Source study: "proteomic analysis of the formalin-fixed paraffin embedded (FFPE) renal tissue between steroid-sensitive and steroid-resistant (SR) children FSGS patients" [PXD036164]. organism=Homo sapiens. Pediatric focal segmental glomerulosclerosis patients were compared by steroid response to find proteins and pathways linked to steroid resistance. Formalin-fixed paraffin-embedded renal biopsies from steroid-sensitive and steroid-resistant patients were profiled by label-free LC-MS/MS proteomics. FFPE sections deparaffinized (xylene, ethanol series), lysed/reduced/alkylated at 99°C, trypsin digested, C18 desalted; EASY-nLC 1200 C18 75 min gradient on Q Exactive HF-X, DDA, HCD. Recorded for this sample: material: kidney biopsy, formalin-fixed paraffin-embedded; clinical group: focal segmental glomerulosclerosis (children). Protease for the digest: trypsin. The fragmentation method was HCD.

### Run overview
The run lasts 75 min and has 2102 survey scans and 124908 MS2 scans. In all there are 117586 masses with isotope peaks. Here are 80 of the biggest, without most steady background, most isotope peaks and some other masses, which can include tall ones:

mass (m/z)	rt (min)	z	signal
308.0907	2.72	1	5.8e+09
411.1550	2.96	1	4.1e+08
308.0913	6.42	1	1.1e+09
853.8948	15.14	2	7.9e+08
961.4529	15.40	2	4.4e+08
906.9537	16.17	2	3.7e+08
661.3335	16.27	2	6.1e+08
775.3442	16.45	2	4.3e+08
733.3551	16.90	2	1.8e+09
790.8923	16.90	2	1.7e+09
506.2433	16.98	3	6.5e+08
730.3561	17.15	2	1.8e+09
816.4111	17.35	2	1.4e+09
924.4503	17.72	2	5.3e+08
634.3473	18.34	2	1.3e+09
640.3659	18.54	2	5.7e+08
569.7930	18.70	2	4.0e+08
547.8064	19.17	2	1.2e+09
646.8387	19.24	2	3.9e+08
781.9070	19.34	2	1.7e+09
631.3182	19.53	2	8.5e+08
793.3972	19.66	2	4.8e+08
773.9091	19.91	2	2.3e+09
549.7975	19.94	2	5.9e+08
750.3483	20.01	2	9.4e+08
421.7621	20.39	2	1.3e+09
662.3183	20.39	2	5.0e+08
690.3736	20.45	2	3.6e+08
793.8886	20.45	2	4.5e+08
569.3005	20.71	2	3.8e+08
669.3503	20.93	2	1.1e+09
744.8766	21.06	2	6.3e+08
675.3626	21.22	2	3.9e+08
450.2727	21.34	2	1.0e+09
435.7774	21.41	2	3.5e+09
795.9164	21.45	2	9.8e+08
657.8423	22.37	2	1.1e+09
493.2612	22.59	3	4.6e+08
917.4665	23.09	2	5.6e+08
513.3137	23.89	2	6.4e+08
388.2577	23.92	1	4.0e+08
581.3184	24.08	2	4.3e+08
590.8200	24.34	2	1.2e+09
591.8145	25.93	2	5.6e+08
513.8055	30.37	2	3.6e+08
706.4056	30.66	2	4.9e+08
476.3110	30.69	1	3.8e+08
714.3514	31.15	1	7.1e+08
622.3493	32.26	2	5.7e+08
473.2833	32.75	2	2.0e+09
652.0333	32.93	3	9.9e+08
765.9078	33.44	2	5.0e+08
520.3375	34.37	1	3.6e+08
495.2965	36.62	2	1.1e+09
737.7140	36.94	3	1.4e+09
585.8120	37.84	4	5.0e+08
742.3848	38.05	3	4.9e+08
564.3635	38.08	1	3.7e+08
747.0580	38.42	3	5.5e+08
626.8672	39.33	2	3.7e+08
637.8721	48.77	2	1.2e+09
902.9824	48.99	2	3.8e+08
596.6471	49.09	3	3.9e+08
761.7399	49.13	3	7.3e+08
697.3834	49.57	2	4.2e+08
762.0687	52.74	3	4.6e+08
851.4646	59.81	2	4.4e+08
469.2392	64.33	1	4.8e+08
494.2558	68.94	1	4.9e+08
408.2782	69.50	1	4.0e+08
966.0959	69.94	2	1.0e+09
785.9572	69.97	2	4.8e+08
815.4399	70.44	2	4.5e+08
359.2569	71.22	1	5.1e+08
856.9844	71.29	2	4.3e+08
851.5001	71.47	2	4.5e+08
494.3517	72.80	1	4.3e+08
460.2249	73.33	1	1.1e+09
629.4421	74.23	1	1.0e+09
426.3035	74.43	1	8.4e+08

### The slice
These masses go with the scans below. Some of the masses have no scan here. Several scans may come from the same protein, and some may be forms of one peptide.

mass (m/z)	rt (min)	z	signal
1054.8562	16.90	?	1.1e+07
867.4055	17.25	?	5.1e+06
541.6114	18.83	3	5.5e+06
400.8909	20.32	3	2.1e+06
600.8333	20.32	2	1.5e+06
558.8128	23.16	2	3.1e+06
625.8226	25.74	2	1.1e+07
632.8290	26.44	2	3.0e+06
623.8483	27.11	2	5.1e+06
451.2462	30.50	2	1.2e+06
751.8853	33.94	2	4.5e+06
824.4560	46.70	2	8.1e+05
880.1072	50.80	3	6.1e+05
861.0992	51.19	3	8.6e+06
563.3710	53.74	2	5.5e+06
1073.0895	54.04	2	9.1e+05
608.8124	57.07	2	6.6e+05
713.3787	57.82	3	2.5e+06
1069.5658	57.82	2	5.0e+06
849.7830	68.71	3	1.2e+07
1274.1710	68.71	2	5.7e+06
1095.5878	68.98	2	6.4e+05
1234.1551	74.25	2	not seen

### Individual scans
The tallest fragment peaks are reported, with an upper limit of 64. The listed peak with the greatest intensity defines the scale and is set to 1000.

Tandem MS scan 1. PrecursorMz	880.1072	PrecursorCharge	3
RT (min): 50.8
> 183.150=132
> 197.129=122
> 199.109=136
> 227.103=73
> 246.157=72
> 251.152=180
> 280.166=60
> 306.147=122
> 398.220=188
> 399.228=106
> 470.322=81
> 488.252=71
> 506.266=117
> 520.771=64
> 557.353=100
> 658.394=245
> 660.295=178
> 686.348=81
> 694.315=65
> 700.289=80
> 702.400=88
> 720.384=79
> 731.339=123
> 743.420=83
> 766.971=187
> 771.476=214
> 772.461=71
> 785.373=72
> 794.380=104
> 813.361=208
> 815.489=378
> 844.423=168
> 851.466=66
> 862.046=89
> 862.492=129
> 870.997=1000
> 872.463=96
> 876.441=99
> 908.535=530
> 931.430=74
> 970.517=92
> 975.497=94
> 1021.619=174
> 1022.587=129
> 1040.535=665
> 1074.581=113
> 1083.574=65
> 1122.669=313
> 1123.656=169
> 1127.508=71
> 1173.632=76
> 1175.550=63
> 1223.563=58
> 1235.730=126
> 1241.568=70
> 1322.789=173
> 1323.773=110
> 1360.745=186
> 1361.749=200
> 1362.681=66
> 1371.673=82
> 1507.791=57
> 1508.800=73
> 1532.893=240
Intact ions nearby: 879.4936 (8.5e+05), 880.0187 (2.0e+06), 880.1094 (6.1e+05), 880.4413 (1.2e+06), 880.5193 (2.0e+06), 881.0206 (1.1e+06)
Potential peptides:
1) (cam)-FNDEHIPESPYLVPVIAPSDDAR (30%)
2) FNDEH(cam)IPESPYLVPVIAPSDDAR (5%)
Identified fragments (best match):
> 183.150=132 = ?
> 197.129=122 = ?
> 199.109=136 = ?
> 227.103=73 = ?
> 246.157=72 = y2
> 251.152=180 = ?
> 280.166=60 = ?
> 306.147=122 = ?
> 398.220=188 = ?
> 399.228=106 = ?
> 470.322=81 = ?
> 488.252=71 = ?
> 506.266=117 = ?
> 520.771=64 = y10(2+)
> 557.353=100 = ?
> 658.394=245 = ?
> 660.295=178 = y6
> 686.348=81 = ?
> 694.315=65 = ?
> 700.289=80 = ?
> 702.400=88 = ?
> 720.384=79 = ?
> 731.339=123 = y7
> 743.420=83 = ?
> 766.971=187 = ?
> 771.476=214 = ?
> 772.461=71 = ?
> 785.373=72 = ?
> 794.380=104 = ?
> 813.361=208 = b6
> 815.489=378 = ?
> 844.423=168 = y8
> 851.466=66 = ?
> 862.046=89 = ?
> 862.492=129 = ?
> 870.997=1000 = ?
> 872.463=96 = ?
> 876.441=99 = ?
> 908.535=530 = ?
> 931.430=74 = ?
> 970.517=92 = ?
> 975.497=94 = ?
> 1021.619=174 = ?
> 1022.587=129 = ?
> 1040.535=665 = y10
> 1074.581=113 = ?
> 1083.574=65 = ?
> 1122.669=313 = ?
> 1123.656=169 = ?
> 1127.508=71 = ?
> 1173.632=76 = ?
> 1175.550=63 = ?
> 1223.563=58 = b22-H2O(2+)
> 1235.730=126 = ?
> 1241.568=70 = ?
> 1322.789=173 = ?
> 1323.773=110 = ?
> 1360.745=186 = ?
> 1361.749=200 = ?
> 1362.681=66 = ?
> 1371.673=82 = ?
> 1507.791=57 = ?
> 1508.800=73 = ?
> 1532.893=240 = ?

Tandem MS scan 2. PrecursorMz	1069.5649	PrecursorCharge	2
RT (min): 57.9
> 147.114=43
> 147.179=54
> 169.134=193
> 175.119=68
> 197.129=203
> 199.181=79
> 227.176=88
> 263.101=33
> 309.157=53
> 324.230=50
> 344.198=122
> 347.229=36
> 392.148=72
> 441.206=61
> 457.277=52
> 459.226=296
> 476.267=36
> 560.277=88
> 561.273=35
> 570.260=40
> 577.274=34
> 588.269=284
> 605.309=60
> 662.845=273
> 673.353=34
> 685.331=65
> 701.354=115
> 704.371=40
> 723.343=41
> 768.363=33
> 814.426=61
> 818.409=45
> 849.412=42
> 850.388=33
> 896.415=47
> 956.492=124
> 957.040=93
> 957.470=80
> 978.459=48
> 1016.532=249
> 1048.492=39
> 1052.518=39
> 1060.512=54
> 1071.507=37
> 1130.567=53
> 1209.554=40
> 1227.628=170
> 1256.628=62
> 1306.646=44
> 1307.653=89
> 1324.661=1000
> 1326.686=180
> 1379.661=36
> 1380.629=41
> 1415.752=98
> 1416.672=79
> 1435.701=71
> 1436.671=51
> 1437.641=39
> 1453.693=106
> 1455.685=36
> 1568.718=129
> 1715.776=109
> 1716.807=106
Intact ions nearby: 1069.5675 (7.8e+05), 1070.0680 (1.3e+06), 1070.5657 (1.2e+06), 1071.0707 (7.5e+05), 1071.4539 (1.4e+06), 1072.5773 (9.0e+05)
Potential peptides:
1) ILPVFDEPPNPTNVEESLK (99%)
Identified fragments:
> 147.114=43 = y1
> 147.179=54 = ?
> 169.134=193 = int(PV-CO)
> 175.119=68 = ?
> 197.129=203 = int(PV)
> 199.181=79 = a2
> 227.176=88 = b2
> 263.101=33 = int(FD)
> 309.157=53 = ?
> 324.230=50 = b3
> 344.198=122 = int(PVF)
> 347.229=36 = y3
> 392.148=72 = ?
> 441.206=61 = ?
> 457.277=52 = int(LPVF)
> 459.226=296 = ?
> 476.267=36 = y4
> 560.277=88 = ?
> 561.273=35 = ?
> 570.260=40 = ?
> 577.274=34 = ?
> 588.269=284 = ?
> 605.309=60 = y5
> 662.845=273 = y12(2+)
> 673.353=34 = ?
> 685.331=65 = ?
> 701.354=115 = ?
> 704.371=40 = y6
> 723.343=41 = ?
> 768.363=33 = ?
> 814.426=61 = b7
> 818.409=45 = y7
> 849.412=42 = y15-H2O(2+)
> 850.388=33 = ?
> 896.415=47 = ?
> 956.492=124 = ?
> 957.040=93 = ?
> 957.470=80 = ?
> 978.459=48 = ?
> 1016.532=249 = y9
> 1048.492=39 = ?
> 1052.518=39 = ?
> 1060.512=54 = ?
> 1071.507=37 = ?
> 1130.567=53 = y10
> 1209.554=40 = ?
> 1227.628=170 = y11
> 1256.628=62 = ?
> 1306.646=44 = y12-H2O
> 1307.653=89 = y12-NH3
> 1324.661=1000 = y12
> 1326.686=180 = ?
> 1379.661=36 = ?
> 1380.629=41 = ?
> 1415.752=98 = ?
> 1416.672=79 = ?
> 1435.701=71 = y13-H2O
> 1436.671=51 = y13-NH3
> 1437.641=39 = ?
> 1453.693=106 = y13
> 1455.685=36 = ?
> 1568.718=129 = y14
> 1715.776=109 = y15
> 1716.807=106 = ?

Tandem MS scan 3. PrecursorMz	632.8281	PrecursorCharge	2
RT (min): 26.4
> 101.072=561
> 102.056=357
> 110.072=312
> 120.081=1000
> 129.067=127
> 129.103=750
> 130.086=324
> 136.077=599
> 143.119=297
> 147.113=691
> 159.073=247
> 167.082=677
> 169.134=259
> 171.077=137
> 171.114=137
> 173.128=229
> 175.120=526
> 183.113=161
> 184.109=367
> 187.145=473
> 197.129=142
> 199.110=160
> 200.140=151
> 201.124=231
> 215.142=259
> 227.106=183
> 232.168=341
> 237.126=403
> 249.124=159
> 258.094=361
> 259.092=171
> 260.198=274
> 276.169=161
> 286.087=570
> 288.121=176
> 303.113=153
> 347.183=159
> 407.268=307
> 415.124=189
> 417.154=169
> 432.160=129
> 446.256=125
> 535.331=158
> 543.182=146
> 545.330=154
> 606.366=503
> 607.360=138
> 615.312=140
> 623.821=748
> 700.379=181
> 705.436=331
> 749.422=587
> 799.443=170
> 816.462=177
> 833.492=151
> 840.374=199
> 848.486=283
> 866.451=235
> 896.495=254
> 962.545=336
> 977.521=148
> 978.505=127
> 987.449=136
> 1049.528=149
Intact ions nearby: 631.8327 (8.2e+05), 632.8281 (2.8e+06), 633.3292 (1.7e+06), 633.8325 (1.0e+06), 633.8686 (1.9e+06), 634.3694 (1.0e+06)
Potential peptides: unidentified

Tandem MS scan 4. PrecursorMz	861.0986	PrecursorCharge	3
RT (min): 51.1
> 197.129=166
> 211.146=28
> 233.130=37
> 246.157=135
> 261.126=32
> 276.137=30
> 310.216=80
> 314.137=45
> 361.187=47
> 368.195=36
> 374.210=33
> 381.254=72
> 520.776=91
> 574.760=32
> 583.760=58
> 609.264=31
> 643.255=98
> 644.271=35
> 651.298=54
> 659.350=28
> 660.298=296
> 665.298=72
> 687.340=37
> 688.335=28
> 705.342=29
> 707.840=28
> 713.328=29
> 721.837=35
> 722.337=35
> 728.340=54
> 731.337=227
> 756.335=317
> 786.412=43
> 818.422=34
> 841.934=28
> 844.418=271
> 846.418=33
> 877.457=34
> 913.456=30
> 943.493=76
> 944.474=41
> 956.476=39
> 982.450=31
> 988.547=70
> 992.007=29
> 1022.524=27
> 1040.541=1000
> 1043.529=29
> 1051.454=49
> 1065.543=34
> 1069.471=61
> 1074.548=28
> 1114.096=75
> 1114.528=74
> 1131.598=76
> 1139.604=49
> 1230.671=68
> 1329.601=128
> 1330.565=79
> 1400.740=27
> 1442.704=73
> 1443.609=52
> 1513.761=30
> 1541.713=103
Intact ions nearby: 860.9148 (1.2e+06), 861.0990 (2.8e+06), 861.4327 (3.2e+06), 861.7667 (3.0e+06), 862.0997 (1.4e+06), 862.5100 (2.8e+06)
Potential peptides:
1) FNDEHIPESPYLVPVIAPSDDAR (99%)
Identified fragments:
> 197.129=166 = int(VP)
> 211.146=28 = int(IP)
> 233.130=37 = int(PY-CO)
> 246.157=135 = y2
> 261.126=32 = int(PY)
> 276.137=30 = ?
> 310.216=80 = int(LVP)
> 314.137=45 = int(PES)
> 361.187=47 = y3
> 368.195=36 = ?
> 374.210=33 = int(PYL)
> 381.254=72 = int(PVIA)
> 520.776=91 = y10(2+)
> 574.760=32 = b10-H2O(2+)
> 583.760=58 = b10(2+)
> 609.264=31 = ?
> 643.255=98 = b5
> 644.271=35 = ?
> 651.298=54 = ?
> 659.350=28 = ?
> 660.298=296 = y6
> 665.298=72 = b11(2+)
> 687.340=37 = int(PESPYL)
> 688.335=28 = ?
> 705.342=29 = ?
> 707.840=28 = ?
> 713.328=29 = y7-H2O
> 721.837=35 = b12(2+)
> 722.337=35 = b12(2+) 13C
> 728.340=54 = a6
> 731.337=227 = y7
> 756.335=317 = b6
> 786.412=43 = ?
> 818.422=34 = ?
> 841.934=28 = ?
> 844.418=271 = y8
> 846.418=33 = ?
> 877.457=34 = ?
> 913.456=30 = y17(2+)
> 943.493=76 = y9
> 944.474=41 = ?
> 956.476=39 = ?
> 982.450=31 = b8
> 988.547=70 = ?
> 992.007=29 = ?
> 1022.524=27 = y10-H2O
> 1040.541=1000 = y10
> 1043.529=29 = ?
> 1051.454=49 = b9-H2O
> 1065.543=34 = ?
> 1069.471=61 = b9
> 1074.548=28 = ?
> 1114.096=75 = ?
> 1114.528=74 = ?
> 1131.598=76 = ?
> 1139.604=49 = y11
> 1230.671=68 = ?
> 1329.601=128 = b11
> 1330.565=79 = ?
> 1400.740=27 = ?
> 1442.704=73 = ?
> 1443.609=52 = ?
> 1513.761=30 = ?
> 1541.713=103 = b13

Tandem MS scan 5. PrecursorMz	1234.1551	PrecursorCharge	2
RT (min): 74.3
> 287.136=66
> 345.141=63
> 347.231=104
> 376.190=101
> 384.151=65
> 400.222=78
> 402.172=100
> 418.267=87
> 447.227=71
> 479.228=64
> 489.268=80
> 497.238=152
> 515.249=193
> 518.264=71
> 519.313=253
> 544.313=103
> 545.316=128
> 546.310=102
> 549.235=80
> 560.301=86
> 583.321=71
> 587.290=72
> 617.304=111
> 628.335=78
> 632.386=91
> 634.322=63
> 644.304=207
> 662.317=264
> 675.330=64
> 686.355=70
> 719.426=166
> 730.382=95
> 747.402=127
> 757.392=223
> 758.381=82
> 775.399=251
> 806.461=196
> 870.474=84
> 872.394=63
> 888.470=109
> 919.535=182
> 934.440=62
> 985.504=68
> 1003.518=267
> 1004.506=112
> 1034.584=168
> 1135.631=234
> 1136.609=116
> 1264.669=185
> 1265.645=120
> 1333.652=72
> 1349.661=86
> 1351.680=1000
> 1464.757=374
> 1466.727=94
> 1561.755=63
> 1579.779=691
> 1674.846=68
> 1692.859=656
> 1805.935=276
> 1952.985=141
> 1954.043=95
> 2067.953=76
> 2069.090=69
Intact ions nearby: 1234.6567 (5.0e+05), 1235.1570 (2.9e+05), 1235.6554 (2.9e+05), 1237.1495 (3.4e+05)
Potential peptides:
1) LGSAADFLLDISETDLSSLTASIK (99%)
Identified fragments:
> 287.136=66 = int(GSAA)
> 345.141=63 = int(SAAD)
> 347.231=104 = y3
> 376.190=101 = int(DFL)
> 384.151=65 = ?
> 400.222=78 = b5
> 402.172=100 = ?
> 418.267=87 = y4
> 447.227=71 = int(ADFL)
> 479.228=64 = ?
> 489.268=80 = int(DFLL)
> 497.238=152 = b6-H2O
> 515.249=193 = b6
> 518.264=71 = ?
> 519.313=253 = y5
> 544.313=103 = ?
> 545.316=128 = ?
> 546.310=102 = ?
> 549.235=80 = ?
> 560.301=86 = ?
> 583.321=71 = ?
> 587.290=72 = ?
> 617.304=111 = ?
> 628.335=78 = ?
> 632.386=91 = y6
> 634.322=63 = a7
> 644.304=207 = b7-H2O
> 662.317=264 = b7
> 675.330=64 = ?
> 686.355=70 = ?
> 719.426=166 = y7
> 730.382=95 = ?
> 747.402=127 = a8
> 757.392=223 = b8-H2O
> 758.381=82 = ?
> 775.399=251 = b8
> 806.461=196 = y8
> 870.474=84 = b9-H2O
> 872.394=63 = ?
> 888.470=109 = b9
> 919.535=182 = y9
> 934.440=62 = ?
> 985.504=68 = b10-H2O
> 1003.518=267 = b10
> 1004.506=112 = ?
> 1034.584=168 = y10
> 1135.631=234 = y11
> 1136.609=116 = ?
> 1264.669=185 = y12
> 1265.645=120 = ?
> 1333.652=72 = ?
> 1349.661=86 = ?
> 1351.680=1000 = y13
> 1464.757=374 = y14
> 1466.727=94 = ?
> 1561.755=63 = ?
> 1579.779=691 = y15
> 1674.846=68 = ?
> 1692.859=656 = y16
> 1805.935=276 = ?
> 1952.985=141 = ?
> 1954.043=95 = ?
> 2067.953=76 = ?
> 2069.090=69 = ?

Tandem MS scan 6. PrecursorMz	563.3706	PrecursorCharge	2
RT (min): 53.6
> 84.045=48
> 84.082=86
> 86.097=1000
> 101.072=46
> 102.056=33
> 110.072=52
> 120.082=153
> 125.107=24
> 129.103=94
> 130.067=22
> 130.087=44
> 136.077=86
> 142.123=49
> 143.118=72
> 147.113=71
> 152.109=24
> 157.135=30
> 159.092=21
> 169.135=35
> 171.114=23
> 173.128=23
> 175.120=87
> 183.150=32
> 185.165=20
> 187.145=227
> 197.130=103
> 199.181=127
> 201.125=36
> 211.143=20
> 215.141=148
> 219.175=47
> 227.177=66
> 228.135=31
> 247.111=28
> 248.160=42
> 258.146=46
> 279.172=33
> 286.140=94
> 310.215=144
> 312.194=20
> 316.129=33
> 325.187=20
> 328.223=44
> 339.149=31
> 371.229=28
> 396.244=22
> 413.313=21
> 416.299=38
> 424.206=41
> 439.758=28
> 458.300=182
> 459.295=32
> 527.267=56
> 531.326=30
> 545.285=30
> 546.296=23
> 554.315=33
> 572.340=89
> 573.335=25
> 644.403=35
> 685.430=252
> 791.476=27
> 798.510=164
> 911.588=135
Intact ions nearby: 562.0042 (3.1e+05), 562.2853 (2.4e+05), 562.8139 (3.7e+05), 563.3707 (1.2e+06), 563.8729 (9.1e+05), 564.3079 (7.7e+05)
Potential peptides:
1) LTLILNPLTK (99%)
Identified fragments:
> 84.045=48 = ?
> 84.082=86 = imm. K-NH3
> 86.097=1000 = imm. L/I
> 101.072=46 = ?
> 102.056=33 = ?
> 110.072=52 = ?
> 120.082=153 = ?
> 125.107=24 = ?
> 129.103=94 = y1-H2O
> 130.067=22 = ?
> 130.087=44 = y1-NH3
> 136.077=86 = ?
> 142.123=49 = ?
> 143.118=72 = ?
> 147.113=71 = y1
> 152.109=24 = ?
> 157.135=30 = ?
> 159.092=21 = ?
> 169.135=35 = ?
> 171.114=23 = ?
> 173.128=23 = ?
> 175.120=87 = ?
> 183.150=32 = int(PL-CO)
> 185.165=20 = ?
> 187.145=227 = a2
> 197.130=103 = b2-H2O
> 199.181=127 = int(LI-CO)
> 201.125=36 = ?
> 211.143=20 = int(PL)
> 215.141=148 = b2
> 219.175=47 = ?
> 227.177=66 = int(LI)
> 228.135=31 = int(LN)
> 247.111=28 = ?
> 248.160=42 = y2
> 258.146=46 = ?
> 279.172=33 = ?
> 286.140=94 = ?
> 310.215=144 = b3-H2O
> 312.194=20 = int(PLT)
> 316.129=33 = ?
> 325.187=20 = int(LNP)
> 328.223=44 = b3
> 339.149=31 = ?
> 371.229=28 = ?
> 396.244=22 = ?
> 413.313=21 = ?
> 416.299=38 = ?
> 424.206=41 = ?
> 439.758=28 = ?
> 458.300=182 = y4
> 459.295=32 = ?
> 527.267=56 = ?
> 531.326=30 = ?
> 545.285=30 = ?
> 546.296=23 = ?
> 554.315=33 = ?
> 572.340=89 = y5
> 573.335=25 = ?
> 644.403=35 = ?
> 685.430=252 = y6
> 791.476=27 = ?
> 798.510=164 = y7
> 911.588=135 = y8

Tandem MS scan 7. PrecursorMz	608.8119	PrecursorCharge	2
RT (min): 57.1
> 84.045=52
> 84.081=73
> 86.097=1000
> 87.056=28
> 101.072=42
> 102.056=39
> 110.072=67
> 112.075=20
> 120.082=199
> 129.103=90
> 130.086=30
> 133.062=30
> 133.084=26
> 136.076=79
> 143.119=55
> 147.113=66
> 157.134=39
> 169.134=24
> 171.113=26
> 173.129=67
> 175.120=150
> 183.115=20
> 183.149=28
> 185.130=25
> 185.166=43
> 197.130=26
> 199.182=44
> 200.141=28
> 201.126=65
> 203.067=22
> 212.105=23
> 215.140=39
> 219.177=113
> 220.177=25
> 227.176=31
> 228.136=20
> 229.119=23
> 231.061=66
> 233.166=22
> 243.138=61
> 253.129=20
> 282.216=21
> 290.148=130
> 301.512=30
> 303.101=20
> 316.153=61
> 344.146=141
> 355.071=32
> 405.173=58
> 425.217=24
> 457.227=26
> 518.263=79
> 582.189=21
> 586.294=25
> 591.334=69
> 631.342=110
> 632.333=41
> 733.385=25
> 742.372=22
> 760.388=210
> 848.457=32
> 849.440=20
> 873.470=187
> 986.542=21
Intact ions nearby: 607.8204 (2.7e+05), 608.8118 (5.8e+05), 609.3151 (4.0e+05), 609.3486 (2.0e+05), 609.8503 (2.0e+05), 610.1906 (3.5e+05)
Potential peptides:
1) DDILEILDDR (99%)
Identified fragments:
> 84.045=52 = imm. E-H2O
> 84.081=73 = ?
> 86.097=1000 = imm. L/I
> 87.056=28 = ?
> 101.072=42 = ?
> 102.056=39 = imm. E
> 110.072=67 = ?
> 112.075=20 = ?
> 120.082=199 = ?
> 129.103=90 = ?
> 130.086=30 = ?
> 133.062=30 = ?
> 133.084=26 = ?
> 136.076=79 = ?
> 143.119=55 = ?
> 147.113=66 = ?
> 157.134=39 = ?
> 169.134=24 = ?
> 171.113=26 = ?
> 173.129=67 = ?
> 175.120=150 = y1
> 183.115=20 = ?
> 183.149=28 = ?
> 185.130=25 = ?
> 185.166=43 = ?
> 197.130=26 = ?
> 199.182=44 = int(IL-CO)
> 200.141=28 = ?
> 201.126=65 = int(DI-CO)
> 203.067=22 = a2
> 212.105=23 = ?
> 215.140=39 = ?
> 219.177=113 = ?
> 220.177=25 = ?
> 227.176=31 = int(IL)
> 228.136=20 = ?
> 229.119=23 = int(DI)
> 231.061=66 = b2
> 233.166=22 = ?
> 243.138=61 = ?
> 253.129=20 = ?
> 282.216=21 = ?
> 290.148=130 = y2
> 301.512=30 = ?
> 303.101=20 = ?
> 316.153=61 = a3
> 344.146=141 = b3
> 355.071=32 = ?
> 405.173=58 = y3
> 425.217=24 = ?
> 457.227=26 = b4
> 518.263=79 = y4
> 582.189=21 = ?
> 586.294=25 = ?
> 591.334=69 = ?
> 631.342=110 = y5
> 632.333=41 = ?
> 733.385=25 = ?
> 742.372=22 = y6-H2O
> 760.388=210 = y6
> 848.457=32 = ?
> 849.440=20 = ?
> 873.470=187 = y7
> 986.542=21 = ?

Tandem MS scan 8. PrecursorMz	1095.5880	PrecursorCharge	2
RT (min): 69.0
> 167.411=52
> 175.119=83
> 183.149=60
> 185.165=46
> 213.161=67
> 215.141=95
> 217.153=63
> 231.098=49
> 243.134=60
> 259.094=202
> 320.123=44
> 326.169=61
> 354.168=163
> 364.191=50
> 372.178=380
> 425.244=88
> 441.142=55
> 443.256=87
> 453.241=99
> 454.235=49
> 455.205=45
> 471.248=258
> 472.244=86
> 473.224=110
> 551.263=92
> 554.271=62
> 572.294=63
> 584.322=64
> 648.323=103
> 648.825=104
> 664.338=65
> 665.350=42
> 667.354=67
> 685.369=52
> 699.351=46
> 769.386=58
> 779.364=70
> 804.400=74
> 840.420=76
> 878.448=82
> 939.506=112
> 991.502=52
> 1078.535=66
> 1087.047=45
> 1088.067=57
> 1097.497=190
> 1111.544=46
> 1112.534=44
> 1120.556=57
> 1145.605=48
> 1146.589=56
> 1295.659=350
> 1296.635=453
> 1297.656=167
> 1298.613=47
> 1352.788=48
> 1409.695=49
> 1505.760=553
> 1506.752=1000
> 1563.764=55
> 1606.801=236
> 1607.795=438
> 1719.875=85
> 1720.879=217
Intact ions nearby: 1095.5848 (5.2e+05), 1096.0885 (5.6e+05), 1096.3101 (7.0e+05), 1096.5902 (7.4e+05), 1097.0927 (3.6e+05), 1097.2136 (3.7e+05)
Potential peptides:
1) EELVITPLPSGDVAATFQFR (99%)
Identified fragments:
> 167.411=52 = ?
> 175.119=83 = y1
> 183.149=60 = ?
> 185.165=46 = ?
> 213.161=67 = ?
> 215.141=95 = ?
> 217.153=63 = ?
> 231.098=49 = a2
> 243.134=60 = ?
> 259.094=202 = b2
> 320.123=44 = ?
> 326.169=61 = ?
> 354.168=163 = b3-H2O
> 364.191=50 = ?
> 372.178=380 = b3
> 425.244=88 = ?
> 441.142=55 = ?
> 443.256=87 = ?
> 453.241=99 = b4-H2O
> 454.235=49 = ?
> 455.205=45 = ?
> 471.248=258 = b4
> 472.244=86 = ?
> 473.224=110 = ?
> 551.263=92 = ?
> 554.271=62 = ?
> 572.294=63 = ?
> 584.322=64 = b5
> 648.323=103 = y12(2+)
> 648.825=104 = y12(2+) 13C
> 664.338=65 = ?
> 665.350=42 = ?
> 667.354=67 = b6-H2O
> 685.369=52 = b6
> 699.351=46 = ?
> 769.386=58 = y6
> 779.364=70 = ?
> 804.400=74 = ?
> 840.420=76 = y7
> 878.448=82 = ?
> 939.506=112 = y8
> 991.502=52 = ?
> 1078.535=66 = ?
> 1087.047=45 = prec-NH3(2+)
> 1088.067=57 = ?
> 1097.497=190 = ?
> 1111.544=46 = y10
> 1112.534=44 = ?
> 1120.556=57 = ?
> 1145.605=48 = ?
> 1146.589=56 = ?
> 1295.659=350 = y12
> 1296.635=453 = ?
> 1297.656=167 = ?
> 1298.613=47 = ?
> 1352.788=48 = ?
> 1409.695=49 = ?
> 1505.760=553 = y14
> 1506.752=1000 = y14 13C
> 1563.764=55 = ?
> 1606.801=236 = y15
> 1607.795=438 = y15 13C
> 1719.875=85 = y16
> 1720.879=217 = ?

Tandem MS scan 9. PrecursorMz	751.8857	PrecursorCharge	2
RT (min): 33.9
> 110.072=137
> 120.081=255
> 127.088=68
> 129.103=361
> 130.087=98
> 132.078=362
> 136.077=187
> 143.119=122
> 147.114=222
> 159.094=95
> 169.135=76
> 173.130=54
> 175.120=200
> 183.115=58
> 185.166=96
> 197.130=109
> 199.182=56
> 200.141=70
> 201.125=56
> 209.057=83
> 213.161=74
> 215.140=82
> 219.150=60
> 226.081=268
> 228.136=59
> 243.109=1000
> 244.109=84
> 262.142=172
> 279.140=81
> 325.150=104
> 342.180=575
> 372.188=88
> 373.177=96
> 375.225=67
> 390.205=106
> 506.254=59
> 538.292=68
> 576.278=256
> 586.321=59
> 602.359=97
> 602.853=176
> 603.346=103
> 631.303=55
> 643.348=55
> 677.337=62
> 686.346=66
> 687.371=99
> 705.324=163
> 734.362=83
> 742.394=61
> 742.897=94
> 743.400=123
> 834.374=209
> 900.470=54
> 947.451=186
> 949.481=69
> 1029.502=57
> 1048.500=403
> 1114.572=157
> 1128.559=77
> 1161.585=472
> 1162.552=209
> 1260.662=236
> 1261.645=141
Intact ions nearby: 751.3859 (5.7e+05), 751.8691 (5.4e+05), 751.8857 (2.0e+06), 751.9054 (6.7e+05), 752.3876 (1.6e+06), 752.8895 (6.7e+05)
Potential peptides:
1) NQVLTLEEWQDK (99%)
Identified fragments:
> 110.072=137 = ?
> 120.081=255 = ?
> 127.088=68 = ?
> 129.103=361 = y1-H2O
> 130.087=98 = y1-NH3
> 132.078=362 = ?
> 136.077=187 = ?
> 143.119=122 = ?
> 147.114=222 = y1
> 159.094=95 = imm. W
> 169.135=76 = ?
> 173.130=54 = ?
> 175.120=200 = ?
> 183.115=58 = ?
> 185.166=96 = int(VL-CO)
> 197.130=109 = int(LT-H2O)
> 199.182=56 = ?
> 200.141=70 = int(QV-CO)
> 201.125=56 = ?
> 209.057=83 = ?
> 213.161=74 = int(VL)
> 215.140=82 = int(LT)
> 219.150=60 = ?
> 226.081=268 = b2-NH3
> 228.136=59 = int(QV)
> 243.109=1000 = b2
> 244.109=84 = ?
> 262.142=172 = y2
> 279.140=81 = ?
> 325.150=104 = b3-NH3
> 342.180=575 = b3
> 372.188=88 = y3-H2O
> 373.177=96 = y3-NH3
> 375.225=67 = ?
> 390.205=106 = y3
> 506.254=59 = ?
> 538.292=68 = ?
> 576.278=256 = y4
> 586.321=59 = ?
> 602.359=97 = ?
> 602.853=176 = ?
> 603.346=103 = ?
> 631.303=55 = ?
> 643.348=55 = ?
> 677.337=62 = ?
> 686.346=66 = y11-NH3(2+)
> 687.371=99 = ?
> 705.324=163 = y5
> 734.362=83 = ?
> 742.394=61 = ?
> 742.897=94 = ?
> 743.400=123 = ?
> 834.374=209 = y6
> 900.470=54 = ?
> 947.451=186 = y7
> 949.481=69 = ?
> 1029.502=57 = ?
> 1048.500=403 = y8
> 1114.572=157 = ?
> 1128.559=77 = ?
> 1161.585=472 = y9
> 1162.552=209 = ?
> 1260.662=236 = y10
> 1261.645=141 = ?

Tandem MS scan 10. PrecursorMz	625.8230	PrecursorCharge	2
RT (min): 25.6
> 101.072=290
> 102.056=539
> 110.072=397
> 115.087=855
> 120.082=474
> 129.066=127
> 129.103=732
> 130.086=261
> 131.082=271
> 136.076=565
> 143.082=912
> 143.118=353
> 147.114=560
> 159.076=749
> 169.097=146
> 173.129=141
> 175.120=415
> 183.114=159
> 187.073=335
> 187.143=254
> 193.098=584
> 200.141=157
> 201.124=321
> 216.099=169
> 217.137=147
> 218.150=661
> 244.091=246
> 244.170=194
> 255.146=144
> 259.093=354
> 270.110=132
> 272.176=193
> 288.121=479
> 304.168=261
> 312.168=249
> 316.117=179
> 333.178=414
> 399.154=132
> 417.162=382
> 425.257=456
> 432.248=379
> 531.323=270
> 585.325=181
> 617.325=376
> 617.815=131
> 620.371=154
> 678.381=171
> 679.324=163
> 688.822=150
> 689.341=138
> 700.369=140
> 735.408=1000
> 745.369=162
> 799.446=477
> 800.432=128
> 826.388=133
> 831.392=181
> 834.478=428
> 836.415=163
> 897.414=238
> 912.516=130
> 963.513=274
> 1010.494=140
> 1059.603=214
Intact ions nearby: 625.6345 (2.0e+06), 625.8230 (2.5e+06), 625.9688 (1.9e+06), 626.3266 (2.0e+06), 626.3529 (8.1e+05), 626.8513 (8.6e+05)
Potential peptides:
1) TGEEVGFVVDAK (99%)
Identified fragments:
> 101.072=290 = ?
> 102.056=539 = imm. E
> 110.072=397 = ?
> 115.087=855 = ?
> 120.082=474 = imm. F
> 129.066=127 = ?
> 129.103=732 = y1-H2O
> 130.086=261 = y1-NH3
> 131.082=271 = a2
> 136.076=565 = ?
> 143.082=912 = ?
> 143.118=353 = ?
> 147.114=560 = y1
> 159.076=749 = b2
> 169.097=146 = ?
> 173.129=141 = ?
> 175.120=415 = ?
> 183.114=159 = ?
> 187.073=335 = ?
> 187.143=254 = ?
> 193.098=584 = ?
> 200.141=157 = y2-H2O
> 201.124=321 = y2-NH3
> 216.099=169 = ?
> 217.137=147 = ?
> 218.150=661 = y2
> 244.091=246 = ?
> 244.170=194 = ?
> 255.146=144 = ?
> 259.093=354 = ?
> 270.110=132 = b3-H2O
> 272.176=193 = ?
> 288.121=479 = b3
> 304.168=261 = int(VGF)
> 312.168=249 = ?
> 316.117=179 = int(GEE)
> 333.178=414 = y3
> 399.154=132 = b4-H2O
> 417.162=382 = b4
> 425.257=456 = ?
> 432.248=379 = y4
> 531.323=270 = y5
> 585.325=181 = ?
> 617.325=376 = ?
> 617.815=131 = ?
> 620.371=154 = ?
> 678.381=171 = y6
> 679.324=163 = ?
> 688.822=150 = ?
> 689.341=138 = ?
> 700.369=140 = ?
> 735.408=1000 = y7
> 745.369=162 = ?
> 799.446=477 = ?
> 800.432=128 = ?
> 826.388=133 = ?
> 831.392=181 = ?
> 834.478=428 = y8
> 836.415=163 = ?
> 897.414=238 = ?
> 912.516=130 = ?
> 963.513=274 = y9
> 1010.494=140 = ?
> 1059.603=214 = ?

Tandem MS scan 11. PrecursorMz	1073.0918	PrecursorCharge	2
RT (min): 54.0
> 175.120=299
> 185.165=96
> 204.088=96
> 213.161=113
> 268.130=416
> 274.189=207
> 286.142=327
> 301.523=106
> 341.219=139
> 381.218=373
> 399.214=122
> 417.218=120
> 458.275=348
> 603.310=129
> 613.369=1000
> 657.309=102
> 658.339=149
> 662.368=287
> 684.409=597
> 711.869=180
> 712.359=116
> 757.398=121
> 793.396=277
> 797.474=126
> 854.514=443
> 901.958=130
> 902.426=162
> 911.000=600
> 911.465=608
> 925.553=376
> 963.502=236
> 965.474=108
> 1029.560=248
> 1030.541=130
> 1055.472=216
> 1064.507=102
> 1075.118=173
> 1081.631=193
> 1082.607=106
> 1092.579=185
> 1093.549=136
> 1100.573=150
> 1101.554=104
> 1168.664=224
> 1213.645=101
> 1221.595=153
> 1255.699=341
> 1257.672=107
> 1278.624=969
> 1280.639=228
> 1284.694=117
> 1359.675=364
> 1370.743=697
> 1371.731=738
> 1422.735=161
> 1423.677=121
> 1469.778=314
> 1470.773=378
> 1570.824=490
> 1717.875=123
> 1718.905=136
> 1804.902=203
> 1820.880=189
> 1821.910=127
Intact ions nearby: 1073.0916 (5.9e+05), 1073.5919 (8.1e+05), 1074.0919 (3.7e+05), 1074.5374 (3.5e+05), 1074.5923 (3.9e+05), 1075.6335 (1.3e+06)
Potential peptides:
1) VLQSFTVDSSK(fo)AGLAPLEVR (90%)
Identified fragments:
> 175.120=299 = y1
> 185.165=96 = a2
> 204.088=96 = ?
> 213.161=113 = b2
> 268.130=416 = ?
> 274.189=207 = y2
> 286.142=327 = ?
> 301.523=106 = ?
> 341.219=139 = b3
> 381.218=373 = ?
> 399.214=122 = ?
> 417.218=120 = ?
> 458.275=348 = ?
> 603.310=129 = ?
> 613.369=1000 = y5
> 657.309=102 = ?
> 658.339=149 = ?
> 662.368=287 = ?
> 684.409=597 = y6
> 711.869=180 = ?
> 712.359=116 = ?
> 757.398=121 = ?
> 793.396=277 = ?
> 797.474=126 = y7
> 854.514=443 = y8
> 901.958=130 = ?
> 902.426=162 = ?
> 911.000=600 = ?
> 911.465=608 = ?
> 925.553=376 = y9
> 963.502=236 = ?
> 965.474=108 = ?
> 1029.560=248 = ?
> 1030.541=130 = ?
> 1055.472=216 = ?
> 1064.507=102 = b10
> 1075.118=173 = ?
> 1081.631=193 = y10
> 1082.607=106 = ?
> 1092.579=185 = ?
> 1093.549=136 = ?
> 1100.573=150 = ?
> 1101.554=104 = ?
> 1168.664=224 = y11
> 1213.645=101 = ?
> 1221.595=153 = ?
> 1255.699=341 = y12
> 1257.672=107 = ?
> 1278.624=969 = ?
> 1280.639=228 = ?
> 1284.694=117 = ?
> 1359.675=364 = ?
> 1370.743=697 = y13
> 1371.731=738 = ?
> 1422.735=161 = ?
> 1423.677=121 = ?
> 1469.778=314 = y14
> 1470.773=378 = y14 13C
> 1570.824=490 = y15
> 1717.875=123 = ?
> 1718.905=136 = ?
> 1804.902=203 = ?
> 1820.880=189 = ?
> 1821.910=127 = ?

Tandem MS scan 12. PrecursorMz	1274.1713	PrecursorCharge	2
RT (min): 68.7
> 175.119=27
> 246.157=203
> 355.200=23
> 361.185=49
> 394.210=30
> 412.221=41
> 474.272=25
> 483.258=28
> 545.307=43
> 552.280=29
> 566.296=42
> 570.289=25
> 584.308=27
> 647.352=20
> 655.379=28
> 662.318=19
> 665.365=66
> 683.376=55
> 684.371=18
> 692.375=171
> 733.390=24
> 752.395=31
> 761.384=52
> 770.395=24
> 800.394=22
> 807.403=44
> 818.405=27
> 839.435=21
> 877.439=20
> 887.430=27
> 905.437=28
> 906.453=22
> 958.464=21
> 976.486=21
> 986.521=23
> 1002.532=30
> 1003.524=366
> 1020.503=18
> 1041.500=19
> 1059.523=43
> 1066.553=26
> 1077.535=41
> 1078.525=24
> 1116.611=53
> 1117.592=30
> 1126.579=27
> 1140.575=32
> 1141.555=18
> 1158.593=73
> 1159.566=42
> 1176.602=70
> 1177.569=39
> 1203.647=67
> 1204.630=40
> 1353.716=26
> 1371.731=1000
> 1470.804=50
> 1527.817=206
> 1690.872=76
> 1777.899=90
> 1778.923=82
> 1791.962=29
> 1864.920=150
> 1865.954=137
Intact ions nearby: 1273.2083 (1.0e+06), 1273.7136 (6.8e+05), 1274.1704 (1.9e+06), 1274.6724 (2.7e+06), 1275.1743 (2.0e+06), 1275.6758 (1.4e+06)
Potential peptides:
1) VTASGPGLSSYGVPASLPVDFAIDAR (99%)
Identified fragments:
> 175.119=27 = y1
> 246.157=203 = y2
> 355.200=23 = int(PGLS)
> 361.185=49 = y3
> 394.210=30 = ?
> 412.221=41 = ?
> 474.272=25 = y4
> 483.258=28 = ?
> 545.307=43 = y5
> 552.280=29 = b7-H2O
> 566.296=42 = ?
> 570.289=25 = b7
> 584.308=27 = ?
> 647.352=20 = ?
> 655.379=28 = a8
> 662.318=19 = ?
> 665.365=66 = b8-H2O
> 683.376=55 = b8
> 684.371=18 = ?
> 692.375=171 = y6
> 733.390=24 = ?
> 752.395=31 = b9-H2O
> 761.384=52 = ?
> 770.395=24 = b9
> 800.394=22 = ?
> 807.403=44 = y7
> 818.405=27 = ?
> 839.435=21 = b10-H2O
> 877.439=20 = ?
> 887.430=27 = ?
> 905.437=28 = ?
> 906.453=22 = ?
> 958.464=21 = ?
> 976.486=21 = ?
> 986.521=23 = ?
> 1002.532=30 = ?
> 1003.524=366 = y9
> 1020.503=18 = b11
> 1041.500=19 = ?
> 1059.523=43 = b12-H2O
> 1066.553=26 = y21(2+)
> 1077.535=41 = b12
> 1078.525=24 = ?
> 1116.611=53 = y10
> 1117.592=30 = ?
> 1126.579=27 = ?
> 1140.575=32 = ?
> 1141.555=18 = ?
> 1158.593=73 = b13-H2O
> 1159.566=42 = ?
> 1176.602=70 = b13
> 1177.569=39 = ?
> 1203.647=67 = y11
> 1204.630=40 = ?
> 1353.716=26 = y13-H2O
> 1371.731=1000 = y13
> 1470.804=50 = y14
> 1527.817=206 = y15
> 1690.872=76 = y16
> 1777.899=90 = y17
> 1778.923=82 = ?
> 1791.962=29 = ?
> 1864.920=150 = ?
> 1865.954=137 = ?

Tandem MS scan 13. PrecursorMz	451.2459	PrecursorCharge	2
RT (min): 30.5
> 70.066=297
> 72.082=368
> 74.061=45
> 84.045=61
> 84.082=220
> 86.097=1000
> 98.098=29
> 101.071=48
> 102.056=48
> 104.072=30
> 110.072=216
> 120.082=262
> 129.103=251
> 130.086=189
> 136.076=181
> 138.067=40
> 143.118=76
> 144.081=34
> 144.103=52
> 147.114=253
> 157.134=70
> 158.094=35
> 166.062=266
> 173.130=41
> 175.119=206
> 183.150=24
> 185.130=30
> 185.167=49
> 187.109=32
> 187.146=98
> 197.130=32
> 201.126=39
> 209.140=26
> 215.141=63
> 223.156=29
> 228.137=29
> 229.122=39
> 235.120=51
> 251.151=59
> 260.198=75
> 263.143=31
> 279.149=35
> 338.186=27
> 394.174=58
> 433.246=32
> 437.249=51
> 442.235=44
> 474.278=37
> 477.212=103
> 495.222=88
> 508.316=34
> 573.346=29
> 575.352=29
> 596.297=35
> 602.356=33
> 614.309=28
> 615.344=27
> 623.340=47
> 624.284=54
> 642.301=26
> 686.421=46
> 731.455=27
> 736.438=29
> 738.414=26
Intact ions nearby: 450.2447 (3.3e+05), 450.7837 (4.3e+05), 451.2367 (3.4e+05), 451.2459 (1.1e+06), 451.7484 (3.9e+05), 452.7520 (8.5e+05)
Potential peptides:
1) (fo)-HLDTFLK (90%)
Identified fragments:
> 70.066=297 = ?
> 72.082=368 = ?
> 74.061=45 = imm. T
> 84.045=61 = ?
> 84.082=220 = imm. K-NH3
> 86.097=1000 = imm. L/I
> 98.098=29 = ?
> 101.071=48 = ?
> 102.056=48 = ?
> 104.072=30 = ?
> 110.072=216 = imm. H
> 120.082=262 = imm. F
> 129.103=251 = y1-H2O
> 130.086=189 = y1-NH3
> 136.076=181 = ?
> 138.067=40 = a1
> 143.118=76 = ?
> 144.081=34 = ?
> 144.103=52 = ?
> 147.114=253 = y1
> 157.134=70 = ?
> 158.094=35 = ?
> 166.062=266 = b1
> 173.130=41 = ?
> 175.119=206 = ?
> 183.150=24 = ?
> 185.130=30 = ?
> 185.167=49 = ?
> 187.109=32 = ?
> 187.146=98 = ?
> 197.130=32 = ?
> 201.126=39 = ?
> 209.140=26 = ?
> 215.141=63 = ?
> 223.156=29 = ?
> 228.137=29 = ?
> 229.122=39 = ?
> 235.120=51 = ?
> 251.151=59 = a2
> 260.198=75 = y2
> 263.143=31 = ?
> 279.149=35 = b2
> 338.186=27 = ?
> 394.174=58 = b3
> 433.246=32 = ?
> 437.249=51 = ?
> 442.235=44 = prec-H2O(2+)
> 474.278=37 = ?
> 477.212=103 = b4-H2O
> 495.222=88 = b4
> 508.316=34 = y4
> 573.346=29 = ?
> 575.352=29 = ?
> 596.297=35 = ?
> 602.356=33 = ?
> 614.309=28 = ?
> 615.344=27 = ?
> 623.340=47 = y5
> 624.284=54 = b5-H2O
> 642.301=26 = ?
> 686.421=46 = ?
> 731.455=27 = ?
> 736.438=29 = ?
> 738.414=26 = ?

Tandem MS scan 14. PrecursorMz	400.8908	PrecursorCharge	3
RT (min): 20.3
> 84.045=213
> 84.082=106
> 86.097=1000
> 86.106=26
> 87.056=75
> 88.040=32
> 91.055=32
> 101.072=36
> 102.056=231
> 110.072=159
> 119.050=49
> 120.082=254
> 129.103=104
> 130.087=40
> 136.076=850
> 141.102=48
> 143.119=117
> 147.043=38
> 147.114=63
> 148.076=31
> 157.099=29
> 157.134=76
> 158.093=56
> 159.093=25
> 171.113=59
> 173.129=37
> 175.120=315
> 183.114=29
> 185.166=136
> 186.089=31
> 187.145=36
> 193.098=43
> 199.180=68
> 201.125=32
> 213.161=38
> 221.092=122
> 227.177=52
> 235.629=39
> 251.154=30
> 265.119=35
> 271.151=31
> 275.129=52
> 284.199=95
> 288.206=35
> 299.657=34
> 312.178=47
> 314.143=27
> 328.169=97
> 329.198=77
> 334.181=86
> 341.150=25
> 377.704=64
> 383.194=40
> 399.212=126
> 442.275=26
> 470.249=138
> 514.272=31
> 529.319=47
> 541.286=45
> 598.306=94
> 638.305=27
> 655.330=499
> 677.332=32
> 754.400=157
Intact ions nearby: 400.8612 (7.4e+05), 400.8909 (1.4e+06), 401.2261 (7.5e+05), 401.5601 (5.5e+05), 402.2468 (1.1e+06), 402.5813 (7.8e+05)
Potential peptides:
1) YGLLVGGAASHR (99%)
Identified fragments:
> 84.045=213 = ?
> 84.082=106 = ?
> 86.097=1000 = imm. L/I
> 86.106=26 = ?
> 87.056=75 = ?
> 88.040=32 = ?
> 91.055=32 = ?
> 101.072=36 = ?
> 102.056=231 = ?
> 110.072=159 = imm. H
> 119.050=49 = ?
> 120.082=254 = ?
> 129.103=104 = int(VG-CO)
> 130.087=40 = ?
> 136.076=850 = imm. Y
> 141.102=48 = ?
> 143.119=117 = int(GL-CO)
> 147.043=38 = ?
> 147.114=63 = ?
> 148.076=31 = ?
> 157.099=29 = int(VG)
> 157.134=76 = ?
> 158.093=56 = y1-NH3
> 159.093=25 = ?
> 171.113=59 = int(GL)
> 173.129=37 = ?
> 175.120=315 = y1
> 183.114=29 = ?
> 185.166=136 = int(LV-CO)
> 186.089=31 = int(GGA)
> 187.145=36 = ?
> 193.098=43 = a2
> 199.180=68 = int(LL-CO)
> 201.125=32 = ?
> 213.161=38 = int(LV)
> 221.092=122 = b2
> 227.177=52 = int(LL)
> 235.629=39 = y4(2+)
> 251.154=30 = ?
> 265.119=35 = ?
> 271.151=31 = y5(2+)
> 275.129=52 = ?
> 284.199=95 = int(GLL)
> 288.206=35 = ?
> 299.657=34 = y6(2+)
> 312.178=47 = y2
> 314.143=27 = ?
> 328.169=97 = y7(2+)
> 329.198=77 = ?
> 334.181=86 = b3
> 341.150=25 = ?
> 377.704=64 = y8(2+)
> 383.194=40 = ?
> 399.212=126 = y3
> 442.275=26 = ?
> 470.249=138 = y4
> 514.272=31 = ?
> 529.319=47 = ?
> 541.286=45 = y5
> 598.306=94 = y6
> 638.305=27 = y7-NH3
> 655.330=499 = y7
> 677.332=32 = ?
> 754.400=157 = y8

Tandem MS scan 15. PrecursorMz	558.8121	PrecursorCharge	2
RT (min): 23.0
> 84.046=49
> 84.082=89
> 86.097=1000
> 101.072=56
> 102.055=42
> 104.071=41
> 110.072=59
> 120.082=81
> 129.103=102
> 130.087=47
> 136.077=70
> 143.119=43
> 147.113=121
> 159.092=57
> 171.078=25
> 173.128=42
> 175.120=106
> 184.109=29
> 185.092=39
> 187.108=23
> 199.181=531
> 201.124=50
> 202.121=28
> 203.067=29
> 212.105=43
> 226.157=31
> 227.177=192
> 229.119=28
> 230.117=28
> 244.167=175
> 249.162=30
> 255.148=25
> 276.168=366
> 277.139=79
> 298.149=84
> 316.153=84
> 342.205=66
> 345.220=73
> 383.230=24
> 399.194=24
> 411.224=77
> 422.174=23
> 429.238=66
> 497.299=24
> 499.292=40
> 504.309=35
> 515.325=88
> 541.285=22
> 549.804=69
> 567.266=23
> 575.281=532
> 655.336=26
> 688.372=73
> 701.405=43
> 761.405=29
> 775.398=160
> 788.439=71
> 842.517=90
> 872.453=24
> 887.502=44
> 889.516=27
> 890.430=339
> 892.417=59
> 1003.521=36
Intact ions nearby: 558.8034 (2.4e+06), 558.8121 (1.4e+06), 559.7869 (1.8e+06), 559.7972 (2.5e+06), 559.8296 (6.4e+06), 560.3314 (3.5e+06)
Potential peptides:
1) QTVSWAVTPK (99%)
Identified fragments:
> 84.046=49 = imm. Q-NH3
> 84.082=89 = imm. K-NH3
> 86.097=1000 = ?
> 101.072=56 = a1
> 102.055=42 = ?
> 104.071=41 = ?
> 110.072=59 = ?
> 120.082=81 = ?
> 129.103=102 = y1-H2O
> 130.087=47 = y1-NH3
> 136.077=70 = ?
> 143.119=43 = ?
> 147.113=121 = y1
> 159.092=57 = imm. W
> 171.078=25 = ?
> 173.128=42 = ?
> 175.120=106 = ?
> 184.109=29 = ?
> 185.092=39 = ?
> 187.108=23 = ?
> 199.181=531 = ?
> 201.124=50 = ?
> 202.121=28 = a2
> 203.067=29 = ?
> 212.105=43 = b2-H2O
> 226.157=31 = y2-H2O
> 227.177=192 = ?
> 229.119=28 = ?
> 230.117=28 = b2
> 244.167=175 = y2
> 249.162=30 = y5-H2O(2+)
> 255.148=25 = ?
> 276.168=366 = ?
> 277.139=79 = ?
> 298.149=84 = ?
> 316.153=84 = ?
> 342.205=66 = y6-H2O(2+)
> 345.220=73 = y3
> 383.230=24 = ?
> 399.194=24 = b4-NH3
> 411.224=77 = ?
> 422.174=23 = ?
> 429.238=66 = ?
> 497.299=24 = y5-H2O
> 499.292=40 = ?
> 504.309=35 = ?
> 515.325=88 = y5
> 541.285=22 = ?
> 549.804=69 = prec-H2O(2+)
> 567.266=23 = ?
> 575.281=532 = ?
> 655.336=26 = b6-H2O
> 688.372=73 = ?
> 701.405=43 = y6
> 761.405=29 = ?
> 775.398=160 = ?
> 788.439=71 = y7
> 842.517=90 = ?
> 872.453=24 = ?
> 887.502=44 = y8
> 889.516=27 = ?
> 890.430=339 = ?
> 892.417=59 = ?
> 1003.521=36 = ?

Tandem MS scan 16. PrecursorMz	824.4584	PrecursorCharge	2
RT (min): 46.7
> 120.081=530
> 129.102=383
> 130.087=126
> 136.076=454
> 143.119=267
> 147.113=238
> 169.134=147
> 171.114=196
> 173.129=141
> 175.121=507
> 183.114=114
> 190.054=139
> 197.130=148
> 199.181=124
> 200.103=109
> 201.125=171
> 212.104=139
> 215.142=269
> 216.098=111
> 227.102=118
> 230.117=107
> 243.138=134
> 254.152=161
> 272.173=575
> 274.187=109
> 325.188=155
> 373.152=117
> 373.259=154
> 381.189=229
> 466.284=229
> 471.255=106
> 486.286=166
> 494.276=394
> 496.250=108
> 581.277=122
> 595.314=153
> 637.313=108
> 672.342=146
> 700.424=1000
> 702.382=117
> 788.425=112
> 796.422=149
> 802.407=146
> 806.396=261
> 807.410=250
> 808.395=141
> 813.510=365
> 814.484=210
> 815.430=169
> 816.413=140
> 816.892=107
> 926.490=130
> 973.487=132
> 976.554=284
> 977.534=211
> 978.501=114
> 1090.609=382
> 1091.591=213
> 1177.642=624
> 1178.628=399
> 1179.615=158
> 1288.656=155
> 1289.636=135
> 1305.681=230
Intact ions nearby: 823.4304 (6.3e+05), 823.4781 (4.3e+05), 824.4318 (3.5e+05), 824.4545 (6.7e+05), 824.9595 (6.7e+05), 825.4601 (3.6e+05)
Potential peptides:
1) LGTAQSNYLPMVVVR (99%)
Identified fragments:
> 120.081=530 = ?
> 129.102=383 = ?
> 130.087=126 = ?
> 136.076=454 = imm. Y
> 143.119=267 = a2
> 147.113=238 = ?
> 169.134=147 = ?
> 171.114=196 = b2
> 173.129=141 = ?
> 175.121=507 = y1
> 183.114=114 = ?
> 190.054=139 = ?
> 197.130=148 = ?
> 199.181=124 = ?
> 200.103=109 = ?
> 201.125=171 = ?
> 212.104=139 = int(GTA-H2O)
> 215.142=269 = ?
> 216.098=111 = ?
> 227.102=118 = ?
> 230.117=107 = int(GTA)
> 243.138=134 = ?
> 254.152=161 = b3-H2O
> 272.173=575 = ?
> 274.187=109 = y2
> 325.188=155 = b4-H2O
> 373.152=117 = ?
> 373.259=154 = y3
> 381.189=229 = ?
> 466.284=229 = ?
> 471.255=106 = b5
> 486.286=166 = ?
> 494.276=394 = ?
> 496.250=108 = ?
> 581.277=122 = ?
> 595.314=153 = ?
> 637.313=108 = ?
> 672.342=146 = b7
> 700.424=1000 = y6
> 702.382=117 = ?
> 788.425=112 = ?
> 796.422=149 = ?
> 802.407=146 = ?
> 806.396=261 = ?
> 807.410=250 = ?
> 808.395=141 = ?
> 813.510=365 = y7
> 814.484=210 = ?
> 815.430=169 = prec-H2O(2+)
> 816.413=140 = ?
> 816.892=107 = ?
> 926.490=130 = ?
> 973.487=132 = ?
> 976.554=284 = y8
> 977.534=211 = ?
> 978.501=114 = ?
> 1090.609=382 = y9
> 1091.591=213 = ?
> 1177.642=624 = y10
> 1178.628=399 = ?
> 1179.615=158 = ?
> 1288.656=155 = y11-NH3
> 1289.636=135 = ?
> 1305.681=230 = y11

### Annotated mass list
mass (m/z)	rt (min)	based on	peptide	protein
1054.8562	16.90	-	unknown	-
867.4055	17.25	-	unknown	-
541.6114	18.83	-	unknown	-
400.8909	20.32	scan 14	YGLLVGGAASHR	QPRT
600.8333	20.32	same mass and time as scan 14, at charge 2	YGLLVGGAASHR	QPRT
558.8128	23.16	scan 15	QTVSWAVTPK	A2M
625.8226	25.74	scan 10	TGEEVGFVVDAK	FLNB
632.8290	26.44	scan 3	unknown	-
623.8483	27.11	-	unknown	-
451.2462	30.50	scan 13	(fo)-HLDTFLK	TPMT
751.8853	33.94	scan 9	NQVLTLEEWQDK	TPMT
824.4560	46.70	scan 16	LGTAQSNYLPMVVVR	ACOX2
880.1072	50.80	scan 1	(cam)-FNDEHIPESPYLVPVIAPSDDAR (only a guess)	FLNB, if the peptide is right
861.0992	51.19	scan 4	FNDEHIPESPYLVPVIAPSDDAR	FLNB
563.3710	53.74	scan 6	LTLILNPLTK	MT-ND4
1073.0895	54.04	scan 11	VLQSFTVDSSK(fo)AGLAPLEVR	FLNB
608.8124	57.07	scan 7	DDILEILDDR	EPS8
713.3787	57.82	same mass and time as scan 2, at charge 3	ILPVFDEPPNPTNVEESLK	TMOD3
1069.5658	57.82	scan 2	ILPVFDEPPNPTNVEESLK	TMOD3
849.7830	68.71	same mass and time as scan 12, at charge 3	VTASGPGLSSYGVPASLPVDFAIDAR	FLNB
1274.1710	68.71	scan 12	VTASGPGLSSYGVPASLPVDFAIDAR	FLNB
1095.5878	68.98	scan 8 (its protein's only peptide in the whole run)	EELVITPLPSGDVAATFQFR	PIGT (rests on one peptide)
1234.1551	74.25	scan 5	LGSAADFLLDISETDLSSLTASIK	FLNB

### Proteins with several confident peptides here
- Scans 4, 5, 10, 11 and 12: 5 peptides of Filamin-B (FLNB, O75369). These scans cover residues 1439-1458, 1520-1545, 1630-1641, 1920-1943 and 2266-2288 of its 2602 residues. Scan 1 may belong here too.
- Scans 9 and 13: 2 peptides of Thiopurine S-methyltransferase (TPMT, P51580). These scans cover residues 21-32 and 52-58 of its 245 residues.